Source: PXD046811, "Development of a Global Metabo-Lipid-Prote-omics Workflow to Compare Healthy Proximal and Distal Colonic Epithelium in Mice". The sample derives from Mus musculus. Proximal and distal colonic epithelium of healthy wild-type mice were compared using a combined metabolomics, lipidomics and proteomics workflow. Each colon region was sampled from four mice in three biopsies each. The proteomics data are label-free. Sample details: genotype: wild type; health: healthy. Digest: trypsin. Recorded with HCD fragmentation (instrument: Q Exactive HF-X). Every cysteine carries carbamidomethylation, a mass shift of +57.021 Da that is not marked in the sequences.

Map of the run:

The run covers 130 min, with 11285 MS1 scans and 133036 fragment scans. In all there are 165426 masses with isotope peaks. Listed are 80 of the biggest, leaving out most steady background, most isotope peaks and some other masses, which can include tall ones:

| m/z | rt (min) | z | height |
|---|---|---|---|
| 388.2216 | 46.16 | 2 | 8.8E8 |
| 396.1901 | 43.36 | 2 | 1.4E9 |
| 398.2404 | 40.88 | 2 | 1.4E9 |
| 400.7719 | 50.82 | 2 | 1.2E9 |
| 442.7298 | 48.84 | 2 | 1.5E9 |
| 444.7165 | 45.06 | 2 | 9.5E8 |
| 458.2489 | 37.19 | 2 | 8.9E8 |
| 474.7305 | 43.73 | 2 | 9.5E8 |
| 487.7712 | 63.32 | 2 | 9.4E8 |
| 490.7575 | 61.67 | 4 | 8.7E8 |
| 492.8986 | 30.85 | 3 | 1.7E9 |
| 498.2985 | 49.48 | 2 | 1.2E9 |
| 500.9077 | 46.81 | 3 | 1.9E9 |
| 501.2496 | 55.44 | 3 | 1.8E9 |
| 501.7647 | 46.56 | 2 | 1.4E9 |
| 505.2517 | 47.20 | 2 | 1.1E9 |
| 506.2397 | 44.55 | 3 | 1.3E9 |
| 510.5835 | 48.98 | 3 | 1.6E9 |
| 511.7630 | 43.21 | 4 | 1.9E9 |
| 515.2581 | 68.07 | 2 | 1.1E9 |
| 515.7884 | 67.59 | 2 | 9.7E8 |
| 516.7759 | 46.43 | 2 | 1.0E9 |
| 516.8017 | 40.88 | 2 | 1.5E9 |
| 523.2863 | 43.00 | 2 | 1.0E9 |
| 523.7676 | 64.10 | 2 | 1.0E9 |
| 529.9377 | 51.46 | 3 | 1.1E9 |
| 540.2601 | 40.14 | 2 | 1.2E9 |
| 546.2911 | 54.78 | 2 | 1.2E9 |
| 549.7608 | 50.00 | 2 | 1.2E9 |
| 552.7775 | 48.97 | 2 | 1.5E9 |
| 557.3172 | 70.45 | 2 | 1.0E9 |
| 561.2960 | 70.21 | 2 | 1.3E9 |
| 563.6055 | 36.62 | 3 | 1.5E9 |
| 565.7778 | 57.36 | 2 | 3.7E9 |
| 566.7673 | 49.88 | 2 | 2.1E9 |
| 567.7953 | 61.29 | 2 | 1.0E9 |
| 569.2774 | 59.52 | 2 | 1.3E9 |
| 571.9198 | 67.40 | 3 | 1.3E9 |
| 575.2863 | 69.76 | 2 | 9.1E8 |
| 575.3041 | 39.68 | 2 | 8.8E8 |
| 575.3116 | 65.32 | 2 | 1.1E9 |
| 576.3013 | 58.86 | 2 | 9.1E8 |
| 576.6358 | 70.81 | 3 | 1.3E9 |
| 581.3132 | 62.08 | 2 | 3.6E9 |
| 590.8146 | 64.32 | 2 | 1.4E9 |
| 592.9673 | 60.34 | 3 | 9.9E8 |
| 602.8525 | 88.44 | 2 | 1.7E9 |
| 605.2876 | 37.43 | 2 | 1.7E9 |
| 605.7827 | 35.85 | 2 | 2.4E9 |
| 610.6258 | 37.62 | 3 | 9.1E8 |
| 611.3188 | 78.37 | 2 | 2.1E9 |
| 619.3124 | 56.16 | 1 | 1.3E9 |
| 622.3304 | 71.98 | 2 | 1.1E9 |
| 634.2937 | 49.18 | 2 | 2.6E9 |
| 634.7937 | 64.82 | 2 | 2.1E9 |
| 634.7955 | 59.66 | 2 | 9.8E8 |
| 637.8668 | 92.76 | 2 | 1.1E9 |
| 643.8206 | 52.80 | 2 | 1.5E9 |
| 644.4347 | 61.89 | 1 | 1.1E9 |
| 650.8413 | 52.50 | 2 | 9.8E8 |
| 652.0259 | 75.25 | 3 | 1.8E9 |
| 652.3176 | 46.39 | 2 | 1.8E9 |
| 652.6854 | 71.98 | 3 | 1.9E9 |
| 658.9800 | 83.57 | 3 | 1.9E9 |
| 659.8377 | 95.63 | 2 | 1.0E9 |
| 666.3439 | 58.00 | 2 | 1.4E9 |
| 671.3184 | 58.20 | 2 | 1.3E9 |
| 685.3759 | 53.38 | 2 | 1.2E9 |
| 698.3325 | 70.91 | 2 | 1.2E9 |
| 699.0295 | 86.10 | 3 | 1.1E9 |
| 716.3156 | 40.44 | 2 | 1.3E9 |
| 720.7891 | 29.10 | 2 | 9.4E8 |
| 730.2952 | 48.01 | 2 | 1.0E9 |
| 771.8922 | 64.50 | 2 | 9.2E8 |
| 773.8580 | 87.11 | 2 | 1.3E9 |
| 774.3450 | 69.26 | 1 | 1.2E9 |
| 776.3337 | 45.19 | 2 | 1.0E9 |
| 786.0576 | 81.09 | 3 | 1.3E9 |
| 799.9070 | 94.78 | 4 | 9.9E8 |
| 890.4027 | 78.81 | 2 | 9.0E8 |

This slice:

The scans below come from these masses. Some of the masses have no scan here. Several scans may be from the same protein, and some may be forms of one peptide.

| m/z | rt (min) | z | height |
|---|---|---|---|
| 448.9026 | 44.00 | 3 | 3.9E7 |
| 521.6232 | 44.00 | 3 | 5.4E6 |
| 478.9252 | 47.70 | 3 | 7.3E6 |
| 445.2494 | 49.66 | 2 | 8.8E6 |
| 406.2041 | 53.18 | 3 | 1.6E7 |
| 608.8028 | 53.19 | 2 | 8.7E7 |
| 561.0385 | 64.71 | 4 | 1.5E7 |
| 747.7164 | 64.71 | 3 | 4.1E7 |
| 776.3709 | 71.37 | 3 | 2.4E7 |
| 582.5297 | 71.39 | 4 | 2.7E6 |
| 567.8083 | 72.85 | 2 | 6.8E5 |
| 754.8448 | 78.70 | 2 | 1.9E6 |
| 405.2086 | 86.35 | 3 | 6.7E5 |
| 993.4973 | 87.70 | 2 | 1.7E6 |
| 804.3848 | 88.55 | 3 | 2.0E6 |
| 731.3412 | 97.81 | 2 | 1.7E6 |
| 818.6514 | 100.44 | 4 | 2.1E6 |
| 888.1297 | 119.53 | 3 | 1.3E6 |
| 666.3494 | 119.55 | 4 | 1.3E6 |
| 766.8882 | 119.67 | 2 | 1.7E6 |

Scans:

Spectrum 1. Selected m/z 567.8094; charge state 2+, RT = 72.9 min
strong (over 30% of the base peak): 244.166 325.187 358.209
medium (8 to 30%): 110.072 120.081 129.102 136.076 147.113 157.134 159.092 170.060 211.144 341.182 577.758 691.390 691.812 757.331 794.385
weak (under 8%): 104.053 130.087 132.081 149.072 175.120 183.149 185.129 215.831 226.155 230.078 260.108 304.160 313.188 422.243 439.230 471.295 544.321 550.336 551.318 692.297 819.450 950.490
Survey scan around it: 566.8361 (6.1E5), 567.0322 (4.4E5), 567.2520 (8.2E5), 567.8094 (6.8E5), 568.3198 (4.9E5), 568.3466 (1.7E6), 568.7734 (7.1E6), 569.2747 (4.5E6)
Interpretation: ALMQFAVAQR (prob. 90%)
What each peak is: imm(M) = 104.053, imm(F) = 120.081, a(2) = 157.134, y(1) = 175.120, b(2) = 185.129, y(5) = 544.321, y(6) = 691.390, y(7) = 819.450, y(8) = 950.490

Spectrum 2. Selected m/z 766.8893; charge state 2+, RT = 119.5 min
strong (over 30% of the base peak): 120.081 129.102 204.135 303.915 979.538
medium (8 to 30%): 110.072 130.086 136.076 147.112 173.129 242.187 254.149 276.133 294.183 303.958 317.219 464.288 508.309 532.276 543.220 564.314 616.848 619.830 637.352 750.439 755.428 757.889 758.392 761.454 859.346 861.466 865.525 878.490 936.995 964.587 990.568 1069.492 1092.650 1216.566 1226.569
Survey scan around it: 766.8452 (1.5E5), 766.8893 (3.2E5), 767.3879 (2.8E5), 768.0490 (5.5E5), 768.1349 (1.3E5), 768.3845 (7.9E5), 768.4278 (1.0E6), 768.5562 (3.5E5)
Interpretation: FEEHTQSPIFLGK (prob. 99%)
What each peak is: imm(H) = 110.072, imm(F) = 120.081, y(1)-H2O = 129.102, y(1)-NH3 = 130.086, y(1) = 147.112, y(2) = 204.135, y(3) = 317.219, y(4) = 464.288, b(4) = 543.220, y(10) 2+ = 564.314, y(11)-H2O 2+ = 619.830, p-H2O 2+ = 757.889, p-H2O 2+ isotope = 758.392, y(7) = 761.454, b(7) = 859.346, y(9) = 990.568, b(9) = 1069.492, b(10) = 1216.566

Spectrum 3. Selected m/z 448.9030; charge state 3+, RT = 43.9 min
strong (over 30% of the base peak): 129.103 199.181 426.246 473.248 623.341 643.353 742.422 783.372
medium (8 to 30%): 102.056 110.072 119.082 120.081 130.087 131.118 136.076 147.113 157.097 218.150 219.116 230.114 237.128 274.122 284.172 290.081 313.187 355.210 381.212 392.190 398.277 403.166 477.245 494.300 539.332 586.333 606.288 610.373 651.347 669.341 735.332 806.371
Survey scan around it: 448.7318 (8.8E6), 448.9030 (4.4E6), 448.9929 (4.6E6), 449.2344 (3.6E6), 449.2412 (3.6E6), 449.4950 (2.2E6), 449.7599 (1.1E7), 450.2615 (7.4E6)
Interpretation: KSNFEEALAAHK (prob. 99%)
What each peak is: imm(E) = 102.056, imm(H) = 110.072, imm(F) = 120.081, y(1)-H2O = 129.103, y(1)-NH3 = 130.087, y(1) = 147.113, y(2) = 284.172, y(3) = 355.210, y(4) = 426.246, b(4) = 477.245, y(5) = 539.332, b(5) = 606.288, y(6) = 610.373, b(6) = 735.332, b(7) = 806.371
Looks chimeric with: LCELYAK [z=2] - y(2) = 218.150, b(2) = 274.122, y(3) = 381.212, b(3) = 403.166, y(4) = 494.300, y(5) = 623.341, y(6) = 783.372

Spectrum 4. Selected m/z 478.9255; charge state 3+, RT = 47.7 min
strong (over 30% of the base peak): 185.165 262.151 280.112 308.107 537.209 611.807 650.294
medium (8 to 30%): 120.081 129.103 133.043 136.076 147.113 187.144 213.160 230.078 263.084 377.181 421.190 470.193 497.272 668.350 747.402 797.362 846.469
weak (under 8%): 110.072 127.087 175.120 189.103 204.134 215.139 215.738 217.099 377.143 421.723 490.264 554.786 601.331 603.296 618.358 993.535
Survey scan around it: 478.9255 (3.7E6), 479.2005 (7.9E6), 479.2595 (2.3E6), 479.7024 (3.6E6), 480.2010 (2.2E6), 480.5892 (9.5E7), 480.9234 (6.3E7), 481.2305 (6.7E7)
Interpretation: VINDFVEKGTQGK (prob. 99%)
What each peak is: imm(F) = 120.081, y(1)-H2O = 129.103, y(1) = 147.113, a(2) = 185.165, y(2) = 204.134, b(2) = 213.160, internal-NDF = 377.143, y(5) = 490.264, y(9) 2+ = 497.272, y(10) 2+ = 554.786, y(6)-NH3 = 601.331, y(11)-NH3 2+ = 603.296, y(11) 2+ = 611.807, y(6) = 618.358, y(12) 2+ = 668.350, y(7) = 747.402, y(8) = 846.469, y(9) = 993.535
Looks chimeric with: CFICDSR [z=2] - y(1) = 175.120, y(2) = 262.151, b(2) = 308.107, y(3) = 377.181, b(3) = 421.190, y(4) = 537.209, y(5) = 650.294, y(6) = 797.362

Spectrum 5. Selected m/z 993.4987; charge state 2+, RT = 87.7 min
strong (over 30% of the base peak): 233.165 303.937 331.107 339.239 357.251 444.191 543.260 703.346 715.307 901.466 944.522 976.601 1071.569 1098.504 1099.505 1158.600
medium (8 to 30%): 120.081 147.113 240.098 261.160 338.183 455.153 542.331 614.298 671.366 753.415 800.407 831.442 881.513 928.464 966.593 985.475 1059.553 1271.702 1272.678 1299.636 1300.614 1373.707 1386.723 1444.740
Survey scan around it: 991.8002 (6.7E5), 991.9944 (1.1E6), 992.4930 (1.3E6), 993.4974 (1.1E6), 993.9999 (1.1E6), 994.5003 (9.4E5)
Interpretation: IFN(-17.03)NGADLSGITEENAPLK (prob. 35%) / IFNN(-17.03)GADLSGITEENAPLK (prob. 35%)
What each peak is (best match): imm(F) = 120.081, y(1) = 147.113, a(2) = 233.165, b(2) = 261.160, y(3)-H2O = 339.239, y(3) = 357.251, y(5) = 542.331, b(7) = 715.307, y(8) = 901.466, y(10) = 1071.569, y(11) = 1158.600, y(13) = 1386.723

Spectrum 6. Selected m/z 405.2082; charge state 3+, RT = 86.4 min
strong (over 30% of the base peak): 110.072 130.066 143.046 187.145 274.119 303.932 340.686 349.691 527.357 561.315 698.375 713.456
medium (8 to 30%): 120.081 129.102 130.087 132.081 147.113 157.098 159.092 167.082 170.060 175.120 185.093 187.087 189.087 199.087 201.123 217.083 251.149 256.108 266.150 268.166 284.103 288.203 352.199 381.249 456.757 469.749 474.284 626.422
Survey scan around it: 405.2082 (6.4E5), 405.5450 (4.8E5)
Interpretation: DWTIHSWIR (prob. 99%)
What each peak is: imm(H) = 110.072, imm(W) = 159.092, y(1) = 175.120, internal-IH = 251.149, a(2) = 274.119, b(2)-H2O = 284.103, y(2) = 288.203, y(5)-H2O 2+ = 340.686, y(5) 2+ = 349.691, internal-TIH = 352.199, y(7) 2+ = 456.757, y(3) = 474.284, y(4) = 561.315, y(5) = 698.375

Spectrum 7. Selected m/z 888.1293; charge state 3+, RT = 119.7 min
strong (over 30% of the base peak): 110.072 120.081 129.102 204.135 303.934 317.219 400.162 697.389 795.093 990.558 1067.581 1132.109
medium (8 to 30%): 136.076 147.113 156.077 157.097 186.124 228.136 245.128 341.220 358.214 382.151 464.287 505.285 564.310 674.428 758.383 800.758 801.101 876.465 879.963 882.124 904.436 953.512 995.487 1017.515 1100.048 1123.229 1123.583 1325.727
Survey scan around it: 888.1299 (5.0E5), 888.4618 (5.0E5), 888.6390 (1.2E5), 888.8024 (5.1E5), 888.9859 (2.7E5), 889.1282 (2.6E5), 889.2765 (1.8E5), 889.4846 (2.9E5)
Against scan 2, the neutral mass is about 1129.60 Da heavier. Shared peaks include scan 2's y(1), y(2), y(3), y(4), y(9) and y(10) 2+.
Interpretation: FDHPFLFIIFEEHTQSPIFLGK (prob. 99%)
What each peak is: imm(H) = 110.072, imm(F) = 120.081, y(1)-H2O = 129.102, y(1) = 147.113, y(2)-H2O = 186.124, y(2) = 204.135, internal-PF = 245.128, y(3) = 317.219, internal-PFL = 358.214, b(3)-H2O = 382.151, b(3) = 400.162, y(4) = 464.287, internal-PFLF = 505.285, y(10) 2+ = 564.310, y(6) = 674.428, y(13)-NH3 2+ = 758.383, y(15) 2+ = 879.963, p-H2O 3+ = 882.124, b(7) = 904.436, y(16) 2+ = 953.512, y(9) = 990.558, b(8) = 1017.515, b(18) 2+ = 1100.048, y(19)-NH3 2+ = 1123.583, y(19) 2+ = 1132.109

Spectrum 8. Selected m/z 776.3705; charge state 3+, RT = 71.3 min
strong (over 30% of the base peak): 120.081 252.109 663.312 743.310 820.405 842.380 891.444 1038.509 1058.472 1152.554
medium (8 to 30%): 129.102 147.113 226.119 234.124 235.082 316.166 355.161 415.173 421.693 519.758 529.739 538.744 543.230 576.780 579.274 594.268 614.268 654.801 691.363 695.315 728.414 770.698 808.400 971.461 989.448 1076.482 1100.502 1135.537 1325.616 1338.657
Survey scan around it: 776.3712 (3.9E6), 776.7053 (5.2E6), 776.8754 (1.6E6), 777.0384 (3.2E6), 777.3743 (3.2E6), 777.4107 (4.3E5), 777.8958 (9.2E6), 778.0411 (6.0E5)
Interpretation: NHYQAEVFSVNFAESEEAKK (prob. 99%)
What each peak is: imm(F) = 120.081, y(1)-H2O = 129.102, y(1) = 147.113, b(2)-NH3 = 235.082, b(2) = 252.109, b(3) = 415.173, b(7) 2+ = 421.693, y(9) 2+ = 519.758, b(9)-H2O 2+ = 529.739, b(9) 2+ = 538.744, b(4) = 543.230, y(10) 2+ = 576.780, b(10)-H2O 2+ = 579.274, b(5) = 614.268, y(6) = 691.363, b(6) = 743.310, p-NH3 3+ = 770.698, y(7) = 820.405, b(7) = 842.380, y(8) = 891.444, b(8) = 989.448, y(9) = 1038.509, b(9)-H2O = 1058.472, b(9) = 1076.482, y(10)-NH3 = 1135.537, y(10) = 1152.554, y(12) = 1338.657

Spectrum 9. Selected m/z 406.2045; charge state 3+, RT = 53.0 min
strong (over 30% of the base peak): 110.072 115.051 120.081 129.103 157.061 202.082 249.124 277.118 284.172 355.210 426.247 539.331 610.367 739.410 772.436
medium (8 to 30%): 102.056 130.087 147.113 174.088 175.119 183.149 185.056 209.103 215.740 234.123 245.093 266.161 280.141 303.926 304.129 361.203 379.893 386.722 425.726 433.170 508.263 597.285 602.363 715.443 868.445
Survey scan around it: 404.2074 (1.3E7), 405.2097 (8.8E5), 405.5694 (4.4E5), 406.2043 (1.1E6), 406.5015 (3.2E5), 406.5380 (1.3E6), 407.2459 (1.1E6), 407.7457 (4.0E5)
Compared with scan 3, this peptide measures about 128.10 Da lighter. The peaks in common include scan 3's y(1), y(2), y(3), y(4), y(5) and y(6).
Interpretation: SNFEEALAAHK (prob. 99%)
What each peak is: imm(E) = 102.056, imm(H) = 110.072, imm(F) = 120.081, y(1)-H2O = 129.103, y(1)-NH3 = 130.087, y(1) = 147.113, a(2) = 174.088, b(2)-NH3 = 185.056, b(2) = 202.082, internal-AH = 209.103, internal-FE-CO = 249.124, y(2)-H2O = 266.161, internal-FE = 277.118, internal-AAH = 280.141, y(2) = 284.172, y(3) = 355.210, y(7)-H2O 2+ = 361.203, y(8)-H2O 2+ = 425.726, y(4) = 426.247, y(9) 2+ = 508.263, y(5) = 539.331, y(6) = 610.367, y(7) = 739.410, y(8) = 868.445

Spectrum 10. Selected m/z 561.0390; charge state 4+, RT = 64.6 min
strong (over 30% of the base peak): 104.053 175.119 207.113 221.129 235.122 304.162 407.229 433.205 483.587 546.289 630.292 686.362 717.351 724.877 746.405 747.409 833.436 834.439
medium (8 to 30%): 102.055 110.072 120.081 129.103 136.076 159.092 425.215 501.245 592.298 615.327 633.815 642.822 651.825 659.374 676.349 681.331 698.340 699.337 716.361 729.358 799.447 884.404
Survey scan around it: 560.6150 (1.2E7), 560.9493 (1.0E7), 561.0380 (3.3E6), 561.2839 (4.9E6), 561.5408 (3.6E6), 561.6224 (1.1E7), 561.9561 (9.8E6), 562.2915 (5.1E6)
Interpretation: TRLEAYHTQTTPLVEYYR (prob. 90%)
What each peak is: imm(E) = 102.055, imm(H) = 110.072, imm(Y) = 136.076, y(1) = 175.119, y(3) = 501.245, b(10)-H2O 2+ = 592.298, y(4) = 630.292, b(11)-H2O 2+ = 642.822, b(11) 2+ = 651.825, b(6)-NH3 = 717.351, y(5) = 729.358
Looks chimeric with: SFPHAGTWLAAHPYK [z=3] - y(3) = 407.229, y(5) = 615.327, y(6) = 686.362, y(7) = 799.447, b(8) = 884.404

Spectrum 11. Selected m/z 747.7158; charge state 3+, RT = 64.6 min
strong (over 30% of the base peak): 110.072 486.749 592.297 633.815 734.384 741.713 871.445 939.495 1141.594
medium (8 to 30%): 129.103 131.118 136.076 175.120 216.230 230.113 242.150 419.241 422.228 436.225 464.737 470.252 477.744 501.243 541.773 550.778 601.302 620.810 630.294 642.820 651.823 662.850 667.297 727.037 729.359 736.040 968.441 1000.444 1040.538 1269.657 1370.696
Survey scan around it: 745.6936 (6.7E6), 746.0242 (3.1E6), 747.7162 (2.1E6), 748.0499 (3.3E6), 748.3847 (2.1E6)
The same neutral mass as scan 10, in a different charge state and at about the same time. Recurring here: that scan's b(11) 2+, y(1), y(3), y(4) and y(5).
Interpretation: TRLEAYHTQTTPLVEYYR (prob. 99%)
What each peak is: imm(H) = 110.072, imm(Y) = 136.076, y(1) = 175.120, internal-TQ = 230.113, b(7) 2+ = 436.225, y(7) 2+ = 470.252, b(8)-H2O 2+ = 477.744, b(8) 2+ = 486.749, y(3) = 501.243, b(9)-H2O 2+ = 541.773, b(9) 2+ = 550.778, b(10)-H2O 2+ = 592.297, b(10) 2+ = 601.302, y(4) = 630.294, b(11)-H2O 2+ = 642.820, b(11) 2+ = 651.823, y(5) = 729.359, b(6) = 734.384, p-H2O 3+ = 741.713, b(7) = 871.445, y(7) = 939.495, y(8) = 1040.538, y(9) = 1141.594, y(10) = 1269.657, y(11) = 1370.696

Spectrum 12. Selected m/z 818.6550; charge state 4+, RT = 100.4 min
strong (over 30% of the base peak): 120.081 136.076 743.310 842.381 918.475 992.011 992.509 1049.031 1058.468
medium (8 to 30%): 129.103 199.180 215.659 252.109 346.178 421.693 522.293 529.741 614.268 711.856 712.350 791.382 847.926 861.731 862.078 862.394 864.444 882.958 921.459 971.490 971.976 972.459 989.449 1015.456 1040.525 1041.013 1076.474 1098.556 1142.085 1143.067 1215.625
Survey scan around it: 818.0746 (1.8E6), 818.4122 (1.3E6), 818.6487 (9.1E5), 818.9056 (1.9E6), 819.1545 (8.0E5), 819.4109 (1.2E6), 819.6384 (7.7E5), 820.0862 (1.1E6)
Relative to scan 8, the neutral mass is about 944.50 Da heavier. Recurring here: scan 8's b(2), b(5), b(6), b(7), b(7) 2+, b(8) and b(9). Shifted by that mass, divided by the ion's charge: that scan's y(9) 2+ to 992.011 (y(17) 2+ here), y(10) 2+ to 1049.031 (y(18) 2+ here).
Interpretation: NHYQAEVFSVNFAESEEAKKVINDFVEK (prob. 90%)
What each peak is: imm(F) = 120.081, y(1)-H2O = 129.103, imm(Y) = 136.076, b(2) = 252.109, b(7) 2+ = 421.693, y(4) = 522.293, b(9)-H2O 2+ = 529.741, b(5) = 614.268, b(6) = 743.310, b(7) = 842.381, b(15) 2+ = 862.394, y(7) = 864.444, y(15) 2+ = 882.958, y(16) 2+ = 918.475, b(8) = 989.449, y(17) 2+ = 992.011, y(17) 2+ isotope = 992.509, y(18)-NH3 2+ = 1040.525, y(18) 2+ = 1049.031, b(9)-H2O = 1058.468, b(9) = 1076.474, y(19) 2+ = 1098.556, y(20) 2+ = 1142.085, y(21) 2+ = 1215.625

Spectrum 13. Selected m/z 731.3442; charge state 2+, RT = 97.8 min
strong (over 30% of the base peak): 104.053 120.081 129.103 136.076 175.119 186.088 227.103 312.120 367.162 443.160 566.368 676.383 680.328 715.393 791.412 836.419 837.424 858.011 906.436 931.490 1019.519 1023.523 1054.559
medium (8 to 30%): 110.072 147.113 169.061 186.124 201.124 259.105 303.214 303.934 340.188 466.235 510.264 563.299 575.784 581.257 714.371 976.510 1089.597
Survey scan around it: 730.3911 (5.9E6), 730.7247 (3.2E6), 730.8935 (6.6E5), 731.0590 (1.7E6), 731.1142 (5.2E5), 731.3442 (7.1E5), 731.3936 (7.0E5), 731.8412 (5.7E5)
Interpretation: (-17.03)-QAEMLDDLMEKR (prob. 90%)
What each peak is: imm(M) = 104.053, y(1) = 175.119, y(2) = 303.214, b(3) = 312.120, b(4) = 443.160, y(8) 2+ = 510.264, y(4) = 563.299, y(9) 2+ = 575.784, y(5) = 676.383, y(6) = 791.412, y(7) = 906.436, y(8) = 1019.519
Looks chimeric with: GQTEGKIPELLSVGVVDSMTK [z=3] - y(1) = 147.113, b(2) = 186.088, y(4) = 466.235, y(5) = 581.257, y(6) = 680.328, y(8) = 836.419

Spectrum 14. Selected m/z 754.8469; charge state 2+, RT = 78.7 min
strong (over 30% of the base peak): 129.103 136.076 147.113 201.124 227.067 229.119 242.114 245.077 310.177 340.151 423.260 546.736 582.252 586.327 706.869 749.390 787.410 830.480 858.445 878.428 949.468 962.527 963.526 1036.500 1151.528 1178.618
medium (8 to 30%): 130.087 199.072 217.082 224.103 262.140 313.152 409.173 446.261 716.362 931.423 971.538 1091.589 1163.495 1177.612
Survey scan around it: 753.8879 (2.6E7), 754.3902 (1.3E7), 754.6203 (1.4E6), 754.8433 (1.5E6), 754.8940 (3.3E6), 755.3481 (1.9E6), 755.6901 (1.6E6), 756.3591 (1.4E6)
Interpretation: EDLDSAEYYLYK (prob. 99%)
What each peak is: y(1)-H2O = 129.103, y(1)-NH3 = 130.087, imm(Y) = 136.076, y(1) = 147.113, internal-DL-CO = 201.124, a(2) = 217.082, b(2)-H2O = 227.067, internal-DL = 229.119, b(2) = 245.077, y(2) = 310.177, b(3)-H2O = 340.151, y(3) = 423.260, y(4) = 586.327, y(5) = 749.390, y(6) = 878.428, y(7) = 949.468, y(8) = 1036.500, y(9) = 1151.528

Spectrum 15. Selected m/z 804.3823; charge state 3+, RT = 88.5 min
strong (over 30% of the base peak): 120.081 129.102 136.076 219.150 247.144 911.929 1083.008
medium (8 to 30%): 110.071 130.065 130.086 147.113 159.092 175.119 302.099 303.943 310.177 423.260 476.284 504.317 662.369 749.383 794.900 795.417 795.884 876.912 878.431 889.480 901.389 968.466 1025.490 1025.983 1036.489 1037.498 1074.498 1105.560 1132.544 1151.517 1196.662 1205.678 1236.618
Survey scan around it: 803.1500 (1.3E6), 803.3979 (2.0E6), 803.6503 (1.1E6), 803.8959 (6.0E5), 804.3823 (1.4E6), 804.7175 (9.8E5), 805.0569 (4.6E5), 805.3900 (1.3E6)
Against scan 14, the neutral mass is about 902.45 Da heavier. Recurring here: that scan's y(1), y(2), y(3), y(5), y(6), y(8) and y(9).
Interpretation: FVDNIASREDLDSAEYYLYK (prob. 99%)
What each peak is: imm(F) = 120.081, y(1)-H2O = 129.102, y(1)-NH3 = 130.086, imm(Y) = 136.076, y(1) = 147.113, a(2) = 219.150, b(2) = 247.144, y(2) = 310.177, y(3) = 423.260, y(5) = 749.383, y(6) = 878.431, y(15) 2+ = 911.929, y(16) 2+ = 968.466, y(17) 2+ = 1025.490, y(17) 2+ isotope = 1025.983, y(8) = 1036.489, y(8) isotope = 1037.498, y(18)-NH3 2+ = 1074.498, y(18) 2+ = 1083.008, y(19) 2+ = 1132.544, y(9) = 1151.517

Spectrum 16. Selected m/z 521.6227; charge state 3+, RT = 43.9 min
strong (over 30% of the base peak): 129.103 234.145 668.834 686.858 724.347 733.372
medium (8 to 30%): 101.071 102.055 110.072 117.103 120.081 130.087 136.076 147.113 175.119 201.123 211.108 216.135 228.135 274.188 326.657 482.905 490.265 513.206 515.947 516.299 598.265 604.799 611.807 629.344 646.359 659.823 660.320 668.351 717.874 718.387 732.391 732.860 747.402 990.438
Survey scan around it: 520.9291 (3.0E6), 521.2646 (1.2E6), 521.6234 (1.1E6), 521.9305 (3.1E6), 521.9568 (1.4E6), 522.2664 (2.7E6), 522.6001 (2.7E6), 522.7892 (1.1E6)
Against scan 4, the neutral mass is about 128.09 Da heavier. The peaks in common include scan 4's y(1), y(5), y(7), y(11) 2+ and y(12) 2+.
Interpretation: KVINDFVEKGTQGK (prob. 90%)
What each peak is: imm(Q) = 101.071, imm(E) = 102.055, imm(F) = 120.081, y(1)-H2O = 129.103, y(1)-NH3 = 130.087, y(1) = 147.113, y(5) = 490.265, p-NH3 3+ = 515.947, y(11) 2+ = 611.807, y(12) 2+ = 668.351, y(7) = 747.402

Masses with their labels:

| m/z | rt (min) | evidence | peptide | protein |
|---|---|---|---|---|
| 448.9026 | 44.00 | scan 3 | KSNFEEALAAHK | P4hb |
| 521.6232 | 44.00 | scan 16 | KVINDFVEKGTQGK | Serpina1a (or a close relative) |
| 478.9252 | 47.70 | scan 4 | VINDFVEKGTQGK | Serpina1a (or a close relative) |
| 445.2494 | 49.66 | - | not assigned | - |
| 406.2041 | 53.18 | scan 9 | SNFEEALAAHK | P4hb |
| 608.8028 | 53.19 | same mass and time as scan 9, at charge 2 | SNFEEALAAHK | P4hb |
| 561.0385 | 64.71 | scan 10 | TRLEAYHTQTTPLVEYYR | Ak2 |
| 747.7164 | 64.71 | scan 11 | TRLEAYHTQTTPLVEYYR | Ak2 |
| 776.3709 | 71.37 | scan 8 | NHYQAEVFSVNFAESEEAKK | Serpina1a (or a close relative) |
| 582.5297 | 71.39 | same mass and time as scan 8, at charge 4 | NHYQAEVFSVNFAESEEAKK | Serpina1a (or a close relative) |
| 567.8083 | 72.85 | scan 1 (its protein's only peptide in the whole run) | ALMQFAVAQR | Ubr1 (rests on one peptide) |
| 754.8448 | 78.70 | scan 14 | EDLDSAEYYLYK | Mrps27 |
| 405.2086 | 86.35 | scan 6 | DWTIHSWIR | Mrps27 |
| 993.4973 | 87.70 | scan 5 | IFN(-17.03)NGADLSGITEENAPLK (only a guess) | Serpina1a (or a close relative), if the peptide is right |
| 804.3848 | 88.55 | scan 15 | FVDNIASREDLDSAEYYLYK | Mrps27 |
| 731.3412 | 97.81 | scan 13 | (-17.03)-QAEMLDDLMEKR | Ak2 |
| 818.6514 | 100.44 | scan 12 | NHYQAEVFSVNFAESEEAKKVINDFVEK | Serpina1a (or a close relative) |
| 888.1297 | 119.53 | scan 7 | FDHPFLFIIFEEHTQSPIFLGK | Serpina1a |
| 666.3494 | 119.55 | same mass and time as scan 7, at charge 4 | FDHPFLFIIFEEHTQSPIFLGK | Serpina1a |
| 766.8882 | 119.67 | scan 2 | FEEHTQSPIFLGK | Serpina1a |

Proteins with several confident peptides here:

- Scans 2, 4, 7, 8, 12 and 16: 6 peptides of Alpha-1-antitrypsin 1-1 (Serpina1a, P07758). These scans cover residues 154-186 and 385-406 of its 413 residues. 4 of the peptides could also come from a close relative. Scan 5 may belong here too.
- Scans 3 and 9: 2 peptides of Protein disulfide-isomerase (P4hb, P09103). These scans cover residues 33-44 of its 509 residues.
- Scans 6, 14 and 15: 3 peptides of Small ribosomal subunit protein mS27 (Mrps27, Q8BK72). These scans cover residues 75-94 and 106-114 of its 415 residues.
- Scans 10, 11 and 13: 2 peptides of Adenylate kinase 2, mitochondrial (Ak2, Q9WTP6). These scans cover residues 107-118 and 185-202 of its 239 residues.